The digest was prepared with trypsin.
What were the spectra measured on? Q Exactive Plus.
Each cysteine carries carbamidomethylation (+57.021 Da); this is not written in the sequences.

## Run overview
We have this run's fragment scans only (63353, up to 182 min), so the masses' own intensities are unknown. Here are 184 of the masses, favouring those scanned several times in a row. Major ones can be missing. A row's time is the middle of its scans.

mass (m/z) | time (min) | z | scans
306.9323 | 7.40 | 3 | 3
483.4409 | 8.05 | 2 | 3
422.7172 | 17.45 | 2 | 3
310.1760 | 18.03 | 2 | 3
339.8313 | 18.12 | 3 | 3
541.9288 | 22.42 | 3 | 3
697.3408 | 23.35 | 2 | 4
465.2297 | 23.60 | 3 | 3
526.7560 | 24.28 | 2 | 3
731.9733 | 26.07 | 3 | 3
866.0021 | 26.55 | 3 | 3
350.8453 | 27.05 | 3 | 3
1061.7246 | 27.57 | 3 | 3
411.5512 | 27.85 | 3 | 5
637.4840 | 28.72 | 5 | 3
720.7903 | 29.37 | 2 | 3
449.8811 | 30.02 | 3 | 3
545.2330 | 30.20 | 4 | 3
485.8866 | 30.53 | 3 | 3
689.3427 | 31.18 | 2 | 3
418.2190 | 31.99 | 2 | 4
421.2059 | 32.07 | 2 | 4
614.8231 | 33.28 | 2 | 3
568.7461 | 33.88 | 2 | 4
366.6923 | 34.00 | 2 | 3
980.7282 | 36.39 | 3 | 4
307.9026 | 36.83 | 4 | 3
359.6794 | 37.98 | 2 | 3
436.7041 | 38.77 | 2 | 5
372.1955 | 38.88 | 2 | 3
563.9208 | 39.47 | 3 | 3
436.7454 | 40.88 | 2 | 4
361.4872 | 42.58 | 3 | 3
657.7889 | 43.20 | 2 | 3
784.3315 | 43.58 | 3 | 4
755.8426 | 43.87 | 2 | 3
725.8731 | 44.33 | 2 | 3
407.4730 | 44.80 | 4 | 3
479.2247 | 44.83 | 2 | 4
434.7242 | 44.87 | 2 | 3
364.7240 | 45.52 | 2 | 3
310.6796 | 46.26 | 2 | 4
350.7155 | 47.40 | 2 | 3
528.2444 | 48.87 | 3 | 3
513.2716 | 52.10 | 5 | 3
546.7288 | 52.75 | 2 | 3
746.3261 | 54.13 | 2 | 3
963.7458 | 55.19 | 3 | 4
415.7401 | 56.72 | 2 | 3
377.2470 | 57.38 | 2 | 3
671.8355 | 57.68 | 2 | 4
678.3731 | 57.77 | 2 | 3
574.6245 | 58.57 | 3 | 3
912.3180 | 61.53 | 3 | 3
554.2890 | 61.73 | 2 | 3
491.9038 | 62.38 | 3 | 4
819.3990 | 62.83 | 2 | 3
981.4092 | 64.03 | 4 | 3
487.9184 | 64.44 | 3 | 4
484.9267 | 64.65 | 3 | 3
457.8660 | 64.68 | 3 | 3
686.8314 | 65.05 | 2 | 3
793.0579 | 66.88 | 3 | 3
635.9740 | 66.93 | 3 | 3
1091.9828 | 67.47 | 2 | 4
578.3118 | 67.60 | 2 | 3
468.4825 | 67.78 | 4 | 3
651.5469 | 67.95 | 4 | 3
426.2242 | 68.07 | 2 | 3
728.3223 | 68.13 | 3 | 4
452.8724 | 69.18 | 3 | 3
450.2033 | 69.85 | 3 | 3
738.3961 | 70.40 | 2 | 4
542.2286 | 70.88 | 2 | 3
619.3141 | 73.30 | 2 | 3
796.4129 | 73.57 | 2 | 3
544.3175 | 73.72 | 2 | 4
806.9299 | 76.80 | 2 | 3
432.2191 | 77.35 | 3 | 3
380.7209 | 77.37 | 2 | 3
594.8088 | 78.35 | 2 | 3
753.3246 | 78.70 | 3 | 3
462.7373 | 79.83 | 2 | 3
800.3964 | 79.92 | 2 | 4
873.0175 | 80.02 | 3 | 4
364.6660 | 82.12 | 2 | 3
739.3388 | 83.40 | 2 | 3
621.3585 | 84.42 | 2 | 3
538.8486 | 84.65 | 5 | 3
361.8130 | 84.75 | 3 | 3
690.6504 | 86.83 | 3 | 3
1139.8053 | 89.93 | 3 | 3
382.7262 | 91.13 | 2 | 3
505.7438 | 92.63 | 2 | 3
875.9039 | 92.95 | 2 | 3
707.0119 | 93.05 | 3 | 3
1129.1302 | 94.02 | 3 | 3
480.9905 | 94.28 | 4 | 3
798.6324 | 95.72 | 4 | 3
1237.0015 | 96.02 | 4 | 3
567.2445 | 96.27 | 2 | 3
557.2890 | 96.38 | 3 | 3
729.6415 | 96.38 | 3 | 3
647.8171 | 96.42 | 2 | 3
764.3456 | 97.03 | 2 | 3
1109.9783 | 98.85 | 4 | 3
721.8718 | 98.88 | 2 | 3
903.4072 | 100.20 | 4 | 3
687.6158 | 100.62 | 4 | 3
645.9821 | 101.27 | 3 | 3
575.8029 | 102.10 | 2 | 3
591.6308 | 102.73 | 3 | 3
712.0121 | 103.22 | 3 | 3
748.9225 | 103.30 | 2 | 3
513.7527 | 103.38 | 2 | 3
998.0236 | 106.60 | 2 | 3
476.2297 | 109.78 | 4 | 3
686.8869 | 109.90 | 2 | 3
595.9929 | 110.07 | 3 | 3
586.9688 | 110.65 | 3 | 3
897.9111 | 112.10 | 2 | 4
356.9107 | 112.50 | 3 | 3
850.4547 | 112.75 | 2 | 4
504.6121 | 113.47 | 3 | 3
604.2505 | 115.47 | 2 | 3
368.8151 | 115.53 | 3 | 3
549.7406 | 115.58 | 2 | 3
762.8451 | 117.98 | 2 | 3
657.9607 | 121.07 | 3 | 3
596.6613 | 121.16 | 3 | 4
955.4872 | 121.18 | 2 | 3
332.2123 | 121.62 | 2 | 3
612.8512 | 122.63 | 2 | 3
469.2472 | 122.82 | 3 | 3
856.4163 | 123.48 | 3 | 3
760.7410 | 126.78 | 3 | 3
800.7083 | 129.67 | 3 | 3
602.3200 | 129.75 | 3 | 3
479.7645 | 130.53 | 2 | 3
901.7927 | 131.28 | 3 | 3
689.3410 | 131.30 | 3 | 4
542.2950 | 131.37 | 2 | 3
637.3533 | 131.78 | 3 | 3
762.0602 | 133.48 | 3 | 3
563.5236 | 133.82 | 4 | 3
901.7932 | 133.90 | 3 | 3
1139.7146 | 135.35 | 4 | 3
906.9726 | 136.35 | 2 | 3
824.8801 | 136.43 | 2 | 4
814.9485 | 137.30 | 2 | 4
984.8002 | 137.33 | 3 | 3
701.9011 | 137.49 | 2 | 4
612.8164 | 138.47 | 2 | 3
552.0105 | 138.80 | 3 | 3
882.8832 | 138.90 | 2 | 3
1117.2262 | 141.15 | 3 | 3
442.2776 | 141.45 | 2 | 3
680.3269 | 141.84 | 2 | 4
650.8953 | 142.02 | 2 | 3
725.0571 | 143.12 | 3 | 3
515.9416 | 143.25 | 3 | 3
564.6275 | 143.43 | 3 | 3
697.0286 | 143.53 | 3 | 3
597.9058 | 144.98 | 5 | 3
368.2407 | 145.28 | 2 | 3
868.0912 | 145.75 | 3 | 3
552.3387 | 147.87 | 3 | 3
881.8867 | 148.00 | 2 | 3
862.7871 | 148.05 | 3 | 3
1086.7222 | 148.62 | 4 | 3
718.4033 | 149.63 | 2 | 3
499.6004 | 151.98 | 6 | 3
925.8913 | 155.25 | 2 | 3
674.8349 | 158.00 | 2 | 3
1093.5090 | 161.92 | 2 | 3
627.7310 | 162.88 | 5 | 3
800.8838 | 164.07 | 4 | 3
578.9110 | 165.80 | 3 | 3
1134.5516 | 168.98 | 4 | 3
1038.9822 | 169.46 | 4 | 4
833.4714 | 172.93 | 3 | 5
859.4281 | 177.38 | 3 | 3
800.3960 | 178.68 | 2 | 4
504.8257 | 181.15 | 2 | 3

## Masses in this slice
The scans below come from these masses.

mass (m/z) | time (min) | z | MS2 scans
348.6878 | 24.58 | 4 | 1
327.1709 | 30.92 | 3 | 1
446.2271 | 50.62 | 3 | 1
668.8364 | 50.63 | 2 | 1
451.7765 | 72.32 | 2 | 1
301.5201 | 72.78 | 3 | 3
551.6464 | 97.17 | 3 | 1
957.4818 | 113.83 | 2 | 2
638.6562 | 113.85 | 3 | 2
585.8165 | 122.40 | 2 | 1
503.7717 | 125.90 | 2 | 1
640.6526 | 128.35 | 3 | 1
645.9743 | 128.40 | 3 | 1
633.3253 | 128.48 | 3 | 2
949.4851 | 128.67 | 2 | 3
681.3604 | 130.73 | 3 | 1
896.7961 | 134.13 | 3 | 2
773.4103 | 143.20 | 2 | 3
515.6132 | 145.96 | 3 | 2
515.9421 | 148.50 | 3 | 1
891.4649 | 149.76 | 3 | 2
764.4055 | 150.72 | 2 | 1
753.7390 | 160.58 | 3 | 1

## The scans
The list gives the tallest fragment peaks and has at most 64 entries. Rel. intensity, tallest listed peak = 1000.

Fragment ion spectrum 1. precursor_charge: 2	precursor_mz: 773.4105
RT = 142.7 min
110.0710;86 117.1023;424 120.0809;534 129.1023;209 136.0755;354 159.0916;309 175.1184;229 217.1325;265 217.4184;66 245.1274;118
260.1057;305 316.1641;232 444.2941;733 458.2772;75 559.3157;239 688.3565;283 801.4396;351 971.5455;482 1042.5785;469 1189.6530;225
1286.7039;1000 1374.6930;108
Fragment matches: 175.1184 -> y1, 444.2941 -> y4, 559.3157 -> y5, 688.3565 -> y6, 801.4396 -> y7, 971.5455 -> y9, 1042.5785 -> y10, 1189.6530 -> y11, 1286.7039 -> y12, 260.1057 -> b2, 217.1325 -> PF-CO internal, 245.1274 -> PF internal, 316.1641 -> PFA internal, 120.0809 -> Imm-F
Proposed peptides:
1) VCPFAGILEN(+0.98)GIVR | 98%

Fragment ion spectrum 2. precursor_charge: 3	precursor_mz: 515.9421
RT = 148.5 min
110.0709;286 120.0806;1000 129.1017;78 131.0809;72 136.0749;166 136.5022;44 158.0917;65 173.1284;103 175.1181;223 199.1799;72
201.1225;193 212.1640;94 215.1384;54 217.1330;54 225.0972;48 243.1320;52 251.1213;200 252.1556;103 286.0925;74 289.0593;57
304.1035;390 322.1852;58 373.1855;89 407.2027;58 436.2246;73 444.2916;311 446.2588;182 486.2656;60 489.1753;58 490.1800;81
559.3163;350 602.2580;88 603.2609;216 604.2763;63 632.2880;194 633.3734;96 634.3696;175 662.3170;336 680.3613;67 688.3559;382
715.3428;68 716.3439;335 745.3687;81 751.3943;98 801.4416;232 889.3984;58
Same neutral mass as scan 1, at another charge, but 6 min later. Recurring here: scan 1's y1, y4, y5, y6 and y7.
Fragment matches: 175.1181 -> y1, 444.2916 -> y4, 559.3163 -> y5, 688.3559 -> y6, 801.4416 -> y7, 632.2880 -> b6, 745.3687 -> b7, 158.0917 -> y1-NH3, 373.1855 -> PFAG internal, 486.2656 -> PFAGI internal, 120.0806 -> Imm-F
Proposed peptides:
1) VCPFAGILEN(+0.98)GIVR | 90%

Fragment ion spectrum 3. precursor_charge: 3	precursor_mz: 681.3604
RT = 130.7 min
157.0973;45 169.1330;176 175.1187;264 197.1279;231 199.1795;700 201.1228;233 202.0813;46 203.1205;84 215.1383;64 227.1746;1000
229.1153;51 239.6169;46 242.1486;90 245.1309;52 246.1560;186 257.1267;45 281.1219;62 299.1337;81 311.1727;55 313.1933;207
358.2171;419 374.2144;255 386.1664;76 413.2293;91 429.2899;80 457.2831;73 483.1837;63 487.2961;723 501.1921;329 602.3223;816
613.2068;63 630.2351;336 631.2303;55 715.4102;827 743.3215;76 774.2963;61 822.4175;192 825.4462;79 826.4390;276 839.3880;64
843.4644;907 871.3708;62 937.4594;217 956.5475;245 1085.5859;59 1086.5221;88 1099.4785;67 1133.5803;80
Fragment matches: 175.1187 -> y1, 246.1560 -> y2, 374.2144 -> y3, 487.2961 -> y4, 602.3223 -> y5, 715.4102 -> y6, 843.4644 -> y7, 956.5475 -> y8, 1085.5859 -> y9, 227.1746 -> b2, 358.2171 -> b3, 457.2831 -> b4, 1086.5221 -> b10, 825.4462 -> y7-H2O, 826.4390 -> y7-NH3, 413.2293 -> y7-H2O 2+, 199.1795 -> a2, 429.2899 -> a4, 169.1330 -> VP-CO internal, 197.1279 -> VP internal, 202.0813 -> SN internal, 242.1486 -> IQ internal, 245.1309 -> LM internal, 281.1219 -> PSN-H2O internal, 299.1337 -> PSN internal, 386.1664 -> PSNS internal, 501.1921 -> PSNSD internal, 630.2351 -> PSNSDE internal
Proposed peptides:
1) ILMVPSNSDEIQLDIQAR | 99%

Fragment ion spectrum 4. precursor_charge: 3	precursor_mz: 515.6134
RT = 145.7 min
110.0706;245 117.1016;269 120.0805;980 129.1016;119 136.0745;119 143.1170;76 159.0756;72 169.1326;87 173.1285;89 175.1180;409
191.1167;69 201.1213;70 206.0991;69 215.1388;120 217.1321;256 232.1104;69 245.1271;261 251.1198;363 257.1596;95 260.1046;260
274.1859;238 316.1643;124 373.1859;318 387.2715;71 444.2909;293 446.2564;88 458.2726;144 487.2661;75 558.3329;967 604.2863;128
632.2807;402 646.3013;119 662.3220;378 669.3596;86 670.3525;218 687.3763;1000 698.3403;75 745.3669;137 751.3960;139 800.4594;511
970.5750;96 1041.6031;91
Against scan 2, this peptide measures about 0.99 Da lighter. The peaks in common include that scan's b6, b7, y1 and y4. Shifted by that mass: scan 2's y5 to 558.3329, y6 to 687.3763, y7 to 800.4594.
Fragment matches: 175.1180 -> y1, 274.1859 -> y2, 387.2715 -> y3, 444.2909 -> y4, 558.3329 -> y5, 687.3763 -> y6, 800.4594 -> y7, 1041.6031 -> y10, 260.1046 -> b2, 632.2807 -> b6, 745.3669 -> b7, 257.1596 -> y2-NH3, 669.3596 -> y6-H2O, 670.3525 -> y6-NH3, 232.1104 -> a2, 604.2863 -> a6, 217.1321 -> PF-CO internal, 245.1271 -> PF internal, 316.1643 -> PFA internal, 373.1859 -> PFAG internal, 120.0805 -> Imm-F
Proposed peptides:
1) VCPFAGILENGIVR | 99%

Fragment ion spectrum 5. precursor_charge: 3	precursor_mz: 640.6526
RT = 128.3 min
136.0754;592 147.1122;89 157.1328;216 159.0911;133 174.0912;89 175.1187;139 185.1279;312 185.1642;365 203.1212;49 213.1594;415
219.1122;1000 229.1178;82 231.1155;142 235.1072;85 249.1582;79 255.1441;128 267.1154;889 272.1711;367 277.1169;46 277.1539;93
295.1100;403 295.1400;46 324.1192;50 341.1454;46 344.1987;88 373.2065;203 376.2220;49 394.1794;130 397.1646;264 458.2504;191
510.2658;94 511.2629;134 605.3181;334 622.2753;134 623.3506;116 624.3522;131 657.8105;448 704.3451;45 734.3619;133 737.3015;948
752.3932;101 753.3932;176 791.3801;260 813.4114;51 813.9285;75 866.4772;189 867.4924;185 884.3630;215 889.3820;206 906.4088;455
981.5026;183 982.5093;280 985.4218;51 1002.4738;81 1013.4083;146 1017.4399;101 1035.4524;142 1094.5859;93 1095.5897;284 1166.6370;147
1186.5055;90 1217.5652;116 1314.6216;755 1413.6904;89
Fragment matches: 147.1122 -> y1, 373.2065 -> y3, 889.3820 -> y7, 1002.4738 -> y8, 1217.5652 -> y10, 1314.6216 -> y11, 657.8105 -> y11 2+, 1413.6904 -> y12, 813.4114 -> y14 2+, 295.1100 -> b2, 394.1794 -> b3, 229.1178 -> y4-NH3 2+, 267.1154 -> a2, 344.1987 -> MVL internal, 136.0754 -> Imm-Y
Proposed peptides:
1) YMVLVPSQLYTETPEK + a sodium ion in place of a proton (+21.982 Da) (site open) | 90%

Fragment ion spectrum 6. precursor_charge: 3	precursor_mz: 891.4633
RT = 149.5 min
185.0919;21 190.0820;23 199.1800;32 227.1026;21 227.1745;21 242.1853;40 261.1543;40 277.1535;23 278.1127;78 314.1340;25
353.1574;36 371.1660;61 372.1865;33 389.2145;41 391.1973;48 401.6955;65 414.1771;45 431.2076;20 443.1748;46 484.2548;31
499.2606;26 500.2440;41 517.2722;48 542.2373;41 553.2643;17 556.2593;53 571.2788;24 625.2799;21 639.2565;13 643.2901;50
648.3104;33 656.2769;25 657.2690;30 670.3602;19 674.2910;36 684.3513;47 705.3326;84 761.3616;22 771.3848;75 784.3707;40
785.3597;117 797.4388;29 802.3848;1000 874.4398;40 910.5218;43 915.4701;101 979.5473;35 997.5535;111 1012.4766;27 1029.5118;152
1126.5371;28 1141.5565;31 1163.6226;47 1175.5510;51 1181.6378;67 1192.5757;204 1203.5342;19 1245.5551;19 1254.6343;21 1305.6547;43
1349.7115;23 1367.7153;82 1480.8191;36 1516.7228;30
Fragment matches: 261.1543 -> y2, 389.2145 -> y3, 517.2722 -> y4, 648.3104 -> y5, 705.3326 -> y6, 802.3848 -> y7, 401.6955 -> y7 2+, 915.4701 -> y8, 1029.5118 -> y9, 1192.5757 -> y10, 1305.6547 -> y11, 227.1745 -> b2, 797.4388 -> b7, 910.5218 -> b8, 997.5535 -> b9, 1181.6378 -> b11, 1367.7153 -> b12, 372.1865 -> y3-NH3, 499.2606 -> y4-H2O, 500.2440 -> y4-NH3, 785.3597 -> y7-NH3, 1012.4766 -> y9-NH3, 1175.5510 -> y10-NH3, 979.5473 -> b9-H2O, 1163.6226 -> b11-H2O, 1349.7115 -> b12-H2O, 1254.6343 -> b22-H2O 2+, 199.1800 -> a2, 185.0919 -> SP internal, 227.1026 -> PE internal, 242.1853 -> LK internal, 277.1535 -> IY internal, 278.1127 -> YN internal, 314.1340 -> PES internal, 371.1660 -> QQN internal, 391.1973 -> IYN internal, 414.1771 -> PGMQ internal, 443.1748 -> PESE internal, 484.2548 -> PSWI internal, 542.2373 -> PGMQQ internal, 556.2593 -> PESEL internal, 643.2901 -> PESELS internal, 656.2769 -> PGMQQN internal, 761.3616 -> PSWIYN internal
Proposed peptides:
1) LLKPESELSPSWIYNLPGMQQNK | 99%

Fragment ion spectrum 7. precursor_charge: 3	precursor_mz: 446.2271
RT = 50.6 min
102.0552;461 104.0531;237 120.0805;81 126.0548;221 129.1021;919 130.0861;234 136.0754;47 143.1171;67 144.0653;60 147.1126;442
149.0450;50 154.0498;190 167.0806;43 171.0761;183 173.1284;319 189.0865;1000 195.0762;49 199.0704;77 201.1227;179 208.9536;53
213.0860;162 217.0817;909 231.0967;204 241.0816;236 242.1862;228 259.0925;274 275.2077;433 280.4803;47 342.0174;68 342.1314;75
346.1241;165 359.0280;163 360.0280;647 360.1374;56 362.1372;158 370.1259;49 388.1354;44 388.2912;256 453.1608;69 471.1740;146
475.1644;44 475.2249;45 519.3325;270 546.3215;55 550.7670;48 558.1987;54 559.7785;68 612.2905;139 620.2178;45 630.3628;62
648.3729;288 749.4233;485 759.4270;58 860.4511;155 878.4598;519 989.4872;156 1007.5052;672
Fragment matches: 147.1126 -> y1, 275.2077 -> y2, 388.2912 -> y3, 519.3325 -> y4, 648.3729 -> y5, 749.4233 -> y6, 878.4598 -> y7, 1007.5052 -> y8, 612.2905 -> y10 2+, 201.1227 -> b2, 129.1021 -> y1-H2O, 130.0861 -> y1-NH3, 630.3628 -> y5-H2O, 860.4511 -> y7-H2O, 989.4872 -> y8-H2O, 559.7785 -> y9-H2O 2+, 173.1284 -> a2, 342.1314 -> EET-H2O internal, 346.1241 -> SEE internal, 360.1374 -> EET internal, 362.1372 -> TEM internal, 370.1259 -> EEE-H2O internal, 388.1354 -> EEE internal, 475.1644 -> SEEE internal, 475.2249 -> TEML internal, 102.0552 -> Imm-E, 104.0531 -> Imm-M
Proposed peptides:
1) ISEEETEMLKK | 99%

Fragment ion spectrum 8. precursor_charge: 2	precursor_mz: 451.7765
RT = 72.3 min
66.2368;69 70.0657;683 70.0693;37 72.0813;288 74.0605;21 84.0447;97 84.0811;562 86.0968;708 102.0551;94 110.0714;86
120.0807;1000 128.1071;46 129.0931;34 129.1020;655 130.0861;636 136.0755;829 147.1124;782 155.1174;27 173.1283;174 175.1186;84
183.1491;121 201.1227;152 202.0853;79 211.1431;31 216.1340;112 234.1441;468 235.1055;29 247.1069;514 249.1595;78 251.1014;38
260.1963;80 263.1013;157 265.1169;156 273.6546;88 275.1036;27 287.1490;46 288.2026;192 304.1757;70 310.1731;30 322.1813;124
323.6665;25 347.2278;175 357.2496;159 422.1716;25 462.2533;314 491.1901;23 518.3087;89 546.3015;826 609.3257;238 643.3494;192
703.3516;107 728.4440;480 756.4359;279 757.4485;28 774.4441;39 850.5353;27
Fragment matches: 147.1124 -> y1, 260.1963 -> y2, 357.2496 -> y3, 304.1757 -> b2, 546.3015 -> b4, 273.6546 -> b4 2+, 643.3494 -> b5, 322.1813 -> b5 2+, 756.4359 -> b6, 129.1020 -> y1-H2O, 130.0861 -> y1-NH3, 287.1490 -> b2-NH3, 518.3087 -> a4, 728.4440 -> a6, 183.1491 -> PL-CO internal, 211.1431 -> PL internal, 70.0657 -> Imm-P, 84.0447 -> Imm-E-H2O, 84.0811 -> Imm-K-NH3, 86.0968 -> Imm-L/I, 102.0551 -> Imm-E, 120.0807 -> Imm-F
Proposed peptides:
1) FRLEPLK | 70%

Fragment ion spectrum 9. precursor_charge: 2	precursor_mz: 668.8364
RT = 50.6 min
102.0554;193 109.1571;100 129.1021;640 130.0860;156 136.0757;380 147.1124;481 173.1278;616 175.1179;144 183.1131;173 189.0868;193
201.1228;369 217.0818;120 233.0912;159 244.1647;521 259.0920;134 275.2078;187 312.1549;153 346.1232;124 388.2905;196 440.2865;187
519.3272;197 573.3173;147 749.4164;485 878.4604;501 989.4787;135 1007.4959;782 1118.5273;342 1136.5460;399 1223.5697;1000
The same neutral mass as scan 7, in a different charge state and at about the same time. Recurring here: scan 7's b2, y1, y2, y3, y4, y6, y7 and y8.
Fragment matches: 147.1124 -> y1, 275.2078 -> y2, 388.2905 -> y3, 519.3272 -> y4, 749.4164 -> y6, 878.4604 -> y7, 1007.4959 -> y8, 1136.5460 -> y9, 1223.5697 -> y10, 201.1228 -> b2, 129.1021 -> y1-H2O, 130.0860 -> y1-NH3, 989.4787 -> y8-H2O, 1118.5273 -> y9-H2O, 183.1131 -> b2-H2O, 312.1549 -> b3-H2O, 173.1278 -> a2, 189.0868 -> SE-CO internal, 217.0818 -> SE internal, 259.0920 -> EE internal, 346.1232 -> SEE internal, 102.0554 -> Imm-E
Proposed peptides:
1) ISEEETEMLKK | 99%

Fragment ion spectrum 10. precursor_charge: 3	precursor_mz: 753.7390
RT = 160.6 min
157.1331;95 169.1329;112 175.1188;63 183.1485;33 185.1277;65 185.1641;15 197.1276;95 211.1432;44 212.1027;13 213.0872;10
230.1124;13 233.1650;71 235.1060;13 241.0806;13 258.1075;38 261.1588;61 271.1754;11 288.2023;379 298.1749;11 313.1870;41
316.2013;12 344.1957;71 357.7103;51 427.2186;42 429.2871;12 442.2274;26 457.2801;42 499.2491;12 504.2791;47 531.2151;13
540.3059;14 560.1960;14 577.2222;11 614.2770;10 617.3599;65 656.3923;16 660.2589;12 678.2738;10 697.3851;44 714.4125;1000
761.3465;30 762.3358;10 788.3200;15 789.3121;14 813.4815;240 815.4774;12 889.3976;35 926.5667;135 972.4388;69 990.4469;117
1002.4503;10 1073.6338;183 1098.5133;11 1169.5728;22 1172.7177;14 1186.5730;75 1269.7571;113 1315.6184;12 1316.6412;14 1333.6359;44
Fragment matches: 175.1188 -> y1, 288.2023 -> y2, 504.2791 -> y4, 617.3599 -> y5, 714.4125 -> y6, 357.7103 -> y6 2+, 813.4815 -> y7, 926.5667 -> y8, 1073.6338 -> y9, 1269.7571 -> y11, 185.1277 -> b2, 313.1870 -> b3, 442.2274 -> b4, 499.2491 -> b5, 614.2770 -> b6, 761.3465 -> b7, 889.3976 -> b8, 990.4469 -> b9, 1186.5730 -> b11, 1333.6359 -> b12, 271.1754 -> y2-NH3, 697.3851 -> y6-NH3, 972.4388 -> b9-H2O, 1315.6184 -> b12-H2O, 157.1331 -> a2, 169.1329 -> PV-CO internal, 183.1485 -> PL-CO internal, 197.1276 -> PV internal, 211.1432 -> PL internal, 212.1027 -> QT-H2O internal, 230.1124 -> QT internal, 233.1650 -> FI-CO internal, 258.1075 -> QE internal, 261.1588 -> FI internal, 298.1749 -> TPV internal, 344.1957 -> PVF internal, 427.2186 -> PLTD internal, 457.2801 -> PVFI internal, 540.3059 -> PLTDL internal
Proposed peptides:
1) ALQEGN(+0.98)FQTPVFIVPLTDLR | 98%

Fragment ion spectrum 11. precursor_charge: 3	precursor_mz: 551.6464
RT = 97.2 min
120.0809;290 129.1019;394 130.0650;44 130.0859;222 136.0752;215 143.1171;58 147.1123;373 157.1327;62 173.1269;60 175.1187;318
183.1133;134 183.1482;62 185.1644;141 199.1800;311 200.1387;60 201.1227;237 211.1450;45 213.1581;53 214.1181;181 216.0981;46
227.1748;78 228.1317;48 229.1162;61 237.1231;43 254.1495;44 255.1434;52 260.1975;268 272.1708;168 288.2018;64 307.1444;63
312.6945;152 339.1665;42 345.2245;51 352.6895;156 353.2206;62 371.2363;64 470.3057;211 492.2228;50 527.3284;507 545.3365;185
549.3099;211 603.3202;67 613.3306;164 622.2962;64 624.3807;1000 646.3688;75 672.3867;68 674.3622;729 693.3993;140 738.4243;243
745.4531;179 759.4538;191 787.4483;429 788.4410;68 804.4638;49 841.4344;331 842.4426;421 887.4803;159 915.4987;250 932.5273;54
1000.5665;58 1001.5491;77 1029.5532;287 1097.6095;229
Fragment matches: 175.1187 -> y1, 272.1708 -> y2, 371.2363 -> y3, 470.3057 -> y4, 527.3284 -> y5, 624.3807 -> y6, 312.6945 -> y6 2+, 738.4243 -> y7, 603.3202 -> b5, 674.3622 -> b6, 787.4483 -> b7, 915.4987 -> b8, 1029.5532 -> b9, 255.1434 -> y2-NH3, 157.1327 -> a2, 646.3688 -> a6, 759.4538 -> a7, 1001.5491 -> a9, 254.1495 -> PGV internal, 120.0809 -> Imm-F
Proposed peptides:
1) ALRDFALQNPGVVPR | 99%

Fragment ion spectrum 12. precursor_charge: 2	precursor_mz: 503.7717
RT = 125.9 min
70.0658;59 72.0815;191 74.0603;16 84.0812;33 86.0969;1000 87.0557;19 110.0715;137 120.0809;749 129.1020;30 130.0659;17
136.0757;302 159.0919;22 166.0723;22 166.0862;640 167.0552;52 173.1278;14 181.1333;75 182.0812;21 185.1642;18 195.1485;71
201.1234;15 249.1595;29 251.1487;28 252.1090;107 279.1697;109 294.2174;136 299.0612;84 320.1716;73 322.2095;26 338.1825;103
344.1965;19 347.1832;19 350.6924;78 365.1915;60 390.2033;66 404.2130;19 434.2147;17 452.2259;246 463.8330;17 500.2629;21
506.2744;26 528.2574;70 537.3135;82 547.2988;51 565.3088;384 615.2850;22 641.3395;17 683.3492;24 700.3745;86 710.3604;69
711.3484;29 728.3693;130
Fragment matches: 166.0862 -> y1, 279.1697 -> y2, 201.1234 -> b2, 338.1825 -> b3, 452.2259 -> b4, 565.3088 -> b5, 728.3693 -> b6, 320.1716 -> b3-H2O, 434.2147 -> b4-H2O, 547.2988 -> b5-H2O, 710.3604 -> b6-H2O, 711.3484 -> b6-NH3, 173.1278 -> a2, 537.3135 -> a5, 700.3745 -> a6, 251.1487 -> IH internal, 252.1090 -> HN internal, 365.1915 -> IHN internal, 528.2574 -> HNLY internal, 86.0969 -> Imm-L/I, 87.0557 -> Imm-N, 110.0715 -> Imm-H, 120.0809 -> Imm-F, 136.0757 -> Imm-Y
Proposed peptides:
1) SIHNLYLF | 99%

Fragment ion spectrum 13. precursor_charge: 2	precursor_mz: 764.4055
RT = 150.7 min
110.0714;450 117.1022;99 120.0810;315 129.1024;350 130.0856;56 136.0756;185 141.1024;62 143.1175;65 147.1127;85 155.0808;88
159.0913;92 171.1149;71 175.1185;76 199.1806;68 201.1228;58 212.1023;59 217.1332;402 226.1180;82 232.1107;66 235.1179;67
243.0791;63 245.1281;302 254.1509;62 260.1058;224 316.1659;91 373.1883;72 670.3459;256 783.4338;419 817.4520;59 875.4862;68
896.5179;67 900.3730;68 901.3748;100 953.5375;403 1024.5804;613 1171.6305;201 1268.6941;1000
Against scan 4, this peptide measures about 17.02 Da lighter. The peaks in common include that scan's b2 and y1. Moved by the same mass: that scan's y6 to 670.3459, y7 to 783.4338, y10 to 1024.5804.
Fragment matches: 175.1185 -> y1, 670.3459 -> y6, 783.4338 -> y7, 896.5179 -> y8, 953.5375 -> y9, 1024.5804 -> y10, 1268.6941 -> y12, 260.1058 -> b2, 232.1107 -> a2, 217.1332 -> PF-CO internal, 245.1281 -> PF internal, 316.1659 -> PFA internal, 373.1883 -> PFAG internal, 120.0810 -> Imm-F
Proposed peptides:
1) VCPFAGILEN(-17.03)GIVR | 70%

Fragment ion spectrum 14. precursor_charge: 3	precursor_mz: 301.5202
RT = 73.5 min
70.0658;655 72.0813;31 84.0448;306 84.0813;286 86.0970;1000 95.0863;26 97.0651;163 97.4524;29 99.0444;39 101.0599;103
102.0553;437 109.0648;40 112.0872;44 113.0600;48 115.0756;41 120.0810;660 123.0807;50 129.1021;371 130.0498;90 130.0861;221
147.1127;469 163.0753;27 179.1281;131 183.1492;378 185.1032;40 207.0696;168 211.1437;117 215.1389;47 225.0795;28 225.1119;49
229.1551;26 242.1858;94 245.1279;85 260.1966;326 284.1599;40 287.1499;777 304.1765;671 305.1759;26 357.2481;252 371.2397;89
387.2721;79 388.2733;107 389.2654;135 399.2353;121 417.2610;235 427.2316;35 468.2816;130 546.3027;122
Fragment matches: 147.1127 -> y1, 260.1966 -> y2, 357.2481 -> y3, 179.1281 -> y3 2+, 304.1765 -> b2, 417.2610 -> b3, 546.3027 -> b4, 129.1021 -> y1-H2O, 130.0861 -> y1-NH3, 242.1858 -> y2-H2O, 468.2816 -> y4-H2O, 287.1499 -> b2-NH3, 389.2654 -> a3, 183.1492 -> PL-CO internal, 211.1437 -> PL internal, 399.2353 -> RLE internal, 70.0658 -> Imm-P, 84.0448 -> Imm-E-H2O, 84.0813 -> Imm-K-NH3, 86.0970 -> Imm-L/I, 102.0553 -> Imm-E, 112.0872 -> Imm-R-NH3, 120.0810 -> Imm-F
Proposed peptides:
1) FRLEPLK | 99%

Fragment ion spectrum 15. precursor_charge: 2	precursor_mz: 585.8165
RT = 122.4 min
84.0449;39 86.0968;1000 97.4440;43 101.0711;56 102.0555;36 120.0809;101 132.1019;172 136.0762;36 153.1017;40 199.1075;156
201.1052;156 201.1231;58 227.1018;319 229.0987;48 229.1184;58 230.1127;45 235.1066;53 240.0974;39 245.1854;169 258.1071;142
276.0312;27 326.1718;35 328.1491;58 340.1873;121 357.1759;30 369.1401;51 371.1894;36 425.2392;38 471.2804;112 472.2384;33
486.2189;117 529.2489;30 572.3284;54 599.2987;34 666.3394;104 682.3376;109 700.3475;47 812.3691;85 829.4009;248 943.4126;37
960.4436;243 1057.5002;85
Fragment matches: 132.1019 -> y1, 245.1854 -> y2, 471.2804 -> y4, 572.3284 -> y5, 229.1184 -> b2, 357.1759 -> b3, 486.2189 -> b4, 599.2987 -> b5, 700.3475 -> b6, 682.3376 -> b6-H2O, 201.1231 -> a2, 199.1075 -> TP internal, 227.1018 -> PE internal, 230.1127 -> EQ-CO internal, 240.0974 -> EQ-H2O internal, 258.1071 -> EQ internal, 328.1491 -> TPE internal, 340.1873 -> PEL internal, 371.1894 -> QEL internal, 472.2384 -> QELT internal, 84.0449 -> Imm-E-H2O, 86.0968 -> Imm-L/I, 101.0711 -> Imm-Q, 102.0555 -> Imm-E
Proposed peptides:
1) VEQELTPELL | 99%

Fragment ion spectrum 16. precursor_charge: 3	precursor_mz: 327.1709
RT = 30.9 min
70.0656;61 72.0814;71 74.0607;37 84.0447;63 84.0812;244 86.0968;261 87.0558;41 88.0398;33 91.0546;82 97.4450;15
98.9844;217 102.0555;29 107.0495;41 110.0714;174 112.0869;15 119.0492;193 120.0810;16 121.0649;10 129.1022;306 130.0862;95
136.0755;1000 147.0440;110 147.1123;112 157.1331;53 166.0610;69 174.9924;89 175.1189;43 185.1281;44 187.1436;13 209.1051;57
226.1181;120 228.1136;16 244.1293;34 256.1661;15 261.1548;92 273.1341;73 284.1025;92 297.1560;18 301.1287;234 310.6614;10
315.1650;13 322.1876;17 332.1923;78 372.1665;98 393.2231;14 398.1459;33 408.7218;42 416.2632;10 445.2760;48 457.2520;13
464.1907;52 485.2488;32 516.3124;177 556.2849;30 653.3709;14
Fragment matches: 147.1123 -> y1, 74.0607 -> y1 2+, 261.1548 -> y2, 332.1923 -> y3, 445.2760 -> y4, 516.3124 -> y5, 653.3709 -> y6, 408.7218 -> y7 2+, 464.1907 -> b3, 129.1022 -> y1-H2O, 130.0862 -> y1-NH3, 244.1293 -> y2-NH3, 315.1650 -> y3-NH3, 157.1331 -> AL-CO internal, 185.1281 -> AL internal, 256.1661 -> ALA internal, 273.1341 -> YH-CO internal, 301.1287 -> YH internal, 322.1876 -> HAL internal, 372.1665 -> YHA internal, 393.2231 -> HALA internal, 485.2488 -> YHAL internal, 84.0812 -> Imm-K-NH3, 86.0968 -> Imm-L/I, 87.0558 -> Imm-N, 110.0714 -> Imm-H, 136.0755 -> Imm-Y
Proposed peptides:
1) YYHALANK | 99%

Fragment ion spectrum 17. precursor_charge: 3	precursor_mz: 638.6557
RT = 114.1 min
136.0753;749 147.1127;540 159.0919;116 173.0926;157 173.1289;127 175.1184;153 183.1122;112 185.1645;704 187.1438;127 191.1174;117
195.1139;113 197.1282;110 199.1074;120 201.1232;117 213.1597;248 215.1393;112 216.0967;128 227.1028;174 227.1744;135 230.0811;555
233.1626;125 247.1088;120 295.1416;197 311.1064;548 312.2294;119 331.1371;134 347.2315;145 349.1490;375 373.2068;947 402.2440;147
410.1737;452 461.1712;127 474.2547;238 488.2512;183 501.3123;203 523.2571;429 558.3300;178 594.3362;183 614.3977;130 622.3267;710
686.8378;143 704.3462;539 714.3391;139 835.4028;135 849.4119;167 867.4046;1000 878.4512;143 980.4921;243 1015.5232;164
Fragment matches: 147.1127 -> y1, 373.2068 -> y3, 474.2547 -> y4, 704.3462 -> y6, 867.4046 -> y7, 980.4921 -> y8, 311.1064 -> b2, 410.1737 -> b3, 523.2571 -> b4, 622.3267 -> b5, 247.1088 -> b2-CH4SO, 558.3300 -> b5-CH4SO, 185.1645 -> VL-CO internal, 197.1282 -> VP internal, 199.1074 -> TP internal, 213.1597 -> VL internal, 216.0967 -> SQ internal, 227.1028 -> PE internal, 312.2294 -> VLV internal, 136.0753 -> Imm-Y
Proposed peptides:
1) YM(+15.99)VLVPSQLYTETPEK | 99%

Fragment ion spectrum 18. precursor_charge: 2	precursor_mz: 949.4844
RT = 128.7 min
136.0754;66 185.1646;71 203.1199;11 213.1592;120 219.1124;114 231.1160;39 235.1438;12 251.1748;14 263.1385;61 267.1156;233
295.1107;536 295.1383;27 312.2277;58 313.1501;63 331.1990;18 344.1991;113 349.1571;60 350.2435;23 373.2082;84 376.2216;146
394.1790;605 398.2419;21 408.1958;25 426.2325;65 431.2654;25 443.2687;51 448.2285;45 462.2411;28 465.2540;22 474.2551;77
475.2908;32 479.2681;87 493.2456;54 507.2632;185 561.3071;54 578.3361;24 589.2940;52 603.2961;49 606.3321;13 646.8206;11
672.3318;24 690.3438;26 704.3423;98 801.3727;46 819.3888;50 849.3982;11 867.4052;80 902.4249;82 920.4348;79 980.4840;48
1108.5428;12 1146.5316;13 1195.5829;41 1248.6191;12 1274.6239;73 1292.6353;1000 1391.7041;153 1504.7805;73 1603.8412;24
Relative to scan 17, this peptide measures about 15.99 Da lighter. Recurring here: scan 17's y3, y4, y6, y7 and y8. Shifted by that mass: that scan's b2 to 295.1107, b3 to 394.1790, b4 to 507.2632, b5 to 606.3321.
Fragment matches: 373.2082 -> y3, 474.2551 -> y4, 603.2961 -> y5, 704.3423 -> y6, 867.4052 -> y7, 980.4840 -> y8, 1108.5428 -> y9, 1195.5829 -> y10, 1292.6353 -> y11, 646.8206 -> y11 2+, 1391.7041 -> y12, 1504.7805 -> y13, 1603.8412 -> y14, 295.1107 -> b2, 394.1790 -> b3, 507.2632 -> b4, 606.3321 -> b5, 849.3982 -> y7-H2O, 589.2940 -> y10-H2O 2+, 1274.6239 -> y11-H2O, 267.1156 -> a2, 479.2681 -> a4, 578.3361 -> a5, 185.1646 -> VL-CO internal, 203.1199 -> MV-CO internal, 213.1592 -> VL internal, 231.1160 -> MV internal, 295.1383 -> PSQ-H2O internal, 312.2277 -> VLV internal, 313.1501 -> PSQ internal, 344.1991 -> MVL internal, 426.2325 -> PSQL internal, 443.2687 -> MVLV internal, 690.3438 -> PSQLYT internal, 136.0754 -> Imm-Y
Proposed peptides:
1) YMVLVPSQLYTETPEK | 99%

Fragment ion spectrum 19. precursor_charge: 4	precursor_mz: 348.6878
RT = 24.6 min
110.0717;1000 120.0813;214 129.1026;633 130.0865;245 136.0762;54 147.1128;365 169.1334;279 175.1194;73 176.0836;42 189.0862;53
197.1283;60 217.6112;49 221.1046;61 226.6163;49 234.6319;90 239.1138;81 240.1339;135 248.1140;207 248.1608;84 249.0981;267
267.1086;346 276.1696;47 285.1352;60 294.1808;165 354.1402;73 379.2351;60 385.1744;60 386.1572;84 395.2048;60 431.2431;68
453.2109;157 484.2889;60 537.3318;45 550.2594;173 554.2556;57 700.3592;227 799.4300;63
Fragment matches: 147.1128 -> y1, 248.1608 -> y2, 484.2889 -> y4, 700.3592 -> y6, 799.4300 -> y7, 267.1086 -> b2, 395.2048 -> b3, 129.1026 -> y1-H2O, 130.0865 -> y1-NH3, 249.0981 -> b2-H2O, 239.1138 -> a2, 169.1334 -> PV-CO internal, 197.1283 -> PV internal, 354.1402 -> SEH internal, 453.2109 -> VSEH internal, 550.2594 -> PVSEH internal, 110.0717 -> Imm-H
Proposed peptides:
1) HEKTPVSEHVTK | 99%

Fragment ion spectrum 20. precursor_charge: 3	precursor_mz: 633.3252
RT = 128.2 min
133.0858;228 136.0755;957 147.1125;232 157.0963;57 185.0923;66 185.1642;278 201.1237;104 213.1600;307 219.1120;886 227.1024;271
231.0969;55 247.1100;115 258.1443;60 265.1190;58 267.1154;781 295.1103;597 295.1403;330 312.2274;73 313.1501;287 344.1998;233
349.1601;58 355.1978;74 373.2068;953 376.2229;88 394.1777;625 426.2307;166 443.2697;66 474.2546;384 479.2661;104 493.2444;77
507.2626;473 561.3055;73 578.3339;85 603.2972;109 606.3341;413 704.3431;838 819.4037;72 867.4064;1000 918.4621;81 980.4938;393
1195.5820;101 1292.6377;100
The same neutral mass as scan 18, at another charge and at about the same time. Shared peaks include scan 18's y3, y4, y5, y6, y7, y8, y10 and y11.
Fragment matches: 147.1125 -> y1, 373.2068 -> y3, 474.2546 -> y4, 603.2972 -> y5, 704.3431 -> y6, 867.4064 -> y7, 980.4938 -> y8, 1195.5820 -> y10, 1292.6377 -> y11, 295.1103 -> b2, 394.1777 -> b3, 507.2626 -> b4, 606.3341 -> b5, 258.1443 -> y2-H2O, 355.1978 -> y3-H2O, 267.1154 -> a2, 479.2661 -> a4, 578.3339 -> a5, 157.0963 -> PS-CO internal, 185.0923 -> PS internal, 185.1642 -> VL-CO internal, 213.1600 -> VL internal, 227.1024 -> PE internal, 231.0969 -> TE internal, 265.1190 -> YT internal, 295.1403 -> PSQ-H2O internal, 312.2274 -> VLV internal, 313.1501 -> PSQ internal, 344.1998 -> MVL internal, 426.2307 -> PSQL internal, 443.2697 -> MVLV internal, 136.0755 -> Imm-Y
Proposed peptides:
1) YMVLVPSQLYTETPEK | 99%

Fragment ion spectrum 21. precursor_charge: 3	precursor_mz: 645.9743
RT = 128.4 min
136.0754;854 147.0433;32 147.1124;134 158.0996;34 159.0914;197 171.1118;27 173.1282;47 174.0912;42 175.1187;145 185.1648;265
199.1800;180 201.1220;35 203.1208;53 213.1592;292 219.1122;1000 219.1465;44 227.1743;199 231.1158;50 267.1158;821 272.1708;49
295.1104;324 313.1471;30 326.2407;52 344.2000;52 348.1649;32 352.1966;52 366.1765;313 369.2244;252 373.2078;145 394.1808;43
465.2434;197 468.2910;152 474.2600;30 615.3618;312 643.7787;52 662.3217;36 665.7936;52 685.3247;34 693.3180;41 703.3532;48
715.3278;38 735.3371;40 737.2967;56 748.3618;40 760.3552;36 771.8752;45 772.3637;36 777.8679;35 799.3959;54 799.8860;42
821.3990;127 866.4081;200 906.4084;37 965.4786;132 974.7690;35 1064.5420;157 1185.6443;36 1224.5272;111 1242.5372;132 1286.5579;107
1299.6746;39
Fragment matches: 147.1124 -> y1, 373.2078 -> y3, 474.2600 -> y4, 665.7936 -> y11 2+, 715.3278 -> y12 2+, 771.8752 -> y13 2+, 821.3990 -> y14 2+, 295.1104 -> b2, 394.1808 -> b3, 267.1158 -> a2, 313.1471 -> PSQ internal, 344.2000 -> MVL internal, 136.0754 -> Imm-Y
Proposed peptides:
1) YMVLVPSQLYTETPEK and a calcium ion in place of two protons (+37.947 Da), position not fixed by the fragments | 40%

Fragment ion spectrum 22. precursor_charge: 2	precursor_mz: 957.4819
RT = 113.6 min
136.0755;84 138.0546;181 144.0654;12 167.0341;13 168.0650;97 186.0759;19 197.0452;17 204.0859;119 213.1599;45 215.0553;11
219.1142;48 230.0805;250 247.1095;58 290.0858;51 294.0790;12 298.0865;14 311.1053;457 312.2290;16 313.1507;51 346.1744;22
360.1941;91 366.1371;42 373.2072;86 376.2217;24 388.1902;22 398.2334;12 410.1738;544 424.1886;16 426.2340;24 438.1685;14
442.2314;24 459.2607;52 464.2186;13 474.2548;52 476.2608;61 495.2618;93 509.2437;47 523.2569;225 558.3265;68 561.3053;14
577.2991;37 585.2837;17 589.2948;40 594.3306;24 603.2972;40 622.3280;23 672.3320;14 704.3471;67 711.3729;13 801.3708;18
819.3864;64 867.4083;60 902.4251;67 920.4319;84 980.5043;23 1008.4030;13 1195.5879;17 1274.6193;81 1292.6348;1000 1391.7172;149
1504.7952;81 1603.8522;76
Same neutral mass as scan 17, at another charge. Recurring here: that scan's b2, b3, b4, b5, y3, y4, y6 and y7.
Fragment matches: 373.2072 -> y3, 474.2548 -> y4, 603.2972 -> y5, 704.3471 -> y6, 867.4083 -> y7, 1195.5879 -> y10, 1292.6348 -> y11, 1504.7952 -> y13, 1603.8522 -> y14, 311.1053 -> b2, 410.1738 -> b3, 523.2569 -> b4, 622.3280 -> b5, 585.2837 -> y5-H2O, 589.2948 -> y10-H2O 2+, 1274.6193 -> y11-H2O, 247.1095 -> b2-CH4SO, 346.1744 -> b3-CH4SO, 459.2607 -> b4-CH4SO, 558.3265 -> b5-CH4SO, 495.2618 -> a4, 594.3306 -> a5, 213.1599 -> VL internal, 312.2290 -> VLV internal, 313.1507 -> PSQ internal, 360.1941 -> M(+15.99)VL internal, 426.2340 -> PSQL internal, 136.0755 -> Imm-Y
Proposed peptides:
1) YM(+15.99)VLVPSQLYTETPEK | 99%

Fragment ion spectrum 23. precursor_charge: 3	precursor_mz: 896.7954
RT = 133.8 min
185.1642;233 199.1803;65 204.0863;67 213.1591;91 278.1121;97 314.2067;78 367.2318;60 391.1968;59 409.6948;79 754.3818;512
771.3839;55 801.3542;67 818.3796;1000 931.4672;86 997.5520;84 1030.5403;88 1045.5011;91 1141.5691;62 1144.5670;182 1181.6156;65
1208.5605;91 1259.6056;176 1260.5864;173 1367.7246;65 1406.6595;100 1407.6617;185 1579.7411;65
Relative to scan 6, the neutral mass is about 16.00 Da heavier. Recurring here: scan 6's b9 and b12. Shifted by that mass, divided by the ion's charge: that scan's y7 to 818.3796, y7 2+ to 409.6948, y8 to 931.4672, y9 to 1045.5011, y10 to 1208.5605.
Fragment matches: 818.3796 -> y7, 409.6948 -> y7 2+, 931.4672 -> y8, 1045.5011 -> y9, 1208.5605 -> y10, 754.3818 -> y12 2+, 997.5520 -> b9, 1367.7246 -> b12, 801.3542 -> y7-NH3, 1144.5670 -> y10-CH4SO, 1141.5691 -> b20-H2O 2+, 199.1803 -> a2, 278.1121 -> YN internal, 391.1968 -> IYN internal
Proposed peptides:
1) LLKPESELSPSWIYNLPGM(+15.99)QQNK | 65%
2) LLKPESELSPSWIYNLP(+15.99)GMQQNK | 25%
These differ only in where the modification sits.

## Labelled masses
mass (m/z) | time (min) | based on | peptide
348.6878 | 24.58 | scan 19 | HEKTPVSEHVTK
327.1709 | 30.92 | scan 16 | YYHALANK
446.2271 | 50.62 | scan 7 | ISEEETEMLKK
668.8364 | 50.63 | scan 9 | ISEEETEMLKK
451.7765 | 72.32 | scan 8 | FRLEPLK (uncertain)
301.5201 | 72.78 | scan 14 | FRLEPLK
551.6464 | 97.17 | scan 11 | ALRDFALQNPGVVPR
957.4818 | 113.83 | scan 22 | YM(+15.99)VLVPSQLYTETPEK
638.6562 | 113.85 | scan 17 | YM(+15.99)VLVPSQLYTETPEK
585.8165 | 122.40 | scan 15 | VEQELTPELL
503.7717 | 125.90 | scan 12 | SIHNLYLF
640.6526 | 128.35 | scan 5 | YMVLVPSQLYTETPEK with a sodium ion in place of a proton (+21.982 Da); the site is not settled
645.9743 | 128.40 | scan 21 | YMVLVPSQLYTETPEK plus a calcium ion in place of two protons (+37.947 Da), site not determined (only a guess)
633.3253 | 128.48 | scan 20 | YMVLVPSQLYTETPEK
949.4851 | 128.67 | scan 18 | YMVLVPSQLYTETPEK
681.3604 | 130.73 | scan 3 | ILMVPSNSDEIQLDIQAR
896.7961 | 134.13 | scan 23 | LLKPESELSPSWIYNLPGM(+15.99)QQNK (site uncertain)
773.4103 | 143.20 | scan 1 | VCPFAGILEN(+0.98)GIVR
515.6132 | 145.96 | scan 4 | VCPFAGILENGIVR
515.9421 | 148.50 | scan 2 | VCPFAGILEN(+0.98)GIVR
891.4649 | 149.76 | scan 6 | LLKPESELSPSWIYNLPGMQQNK
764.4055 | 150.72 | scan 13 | VCPFAGILEN(-17.03)GIVR (uncertain)
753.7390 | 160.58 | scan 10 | ALQEGN(+0.98)FQTPVFIVPLTDLR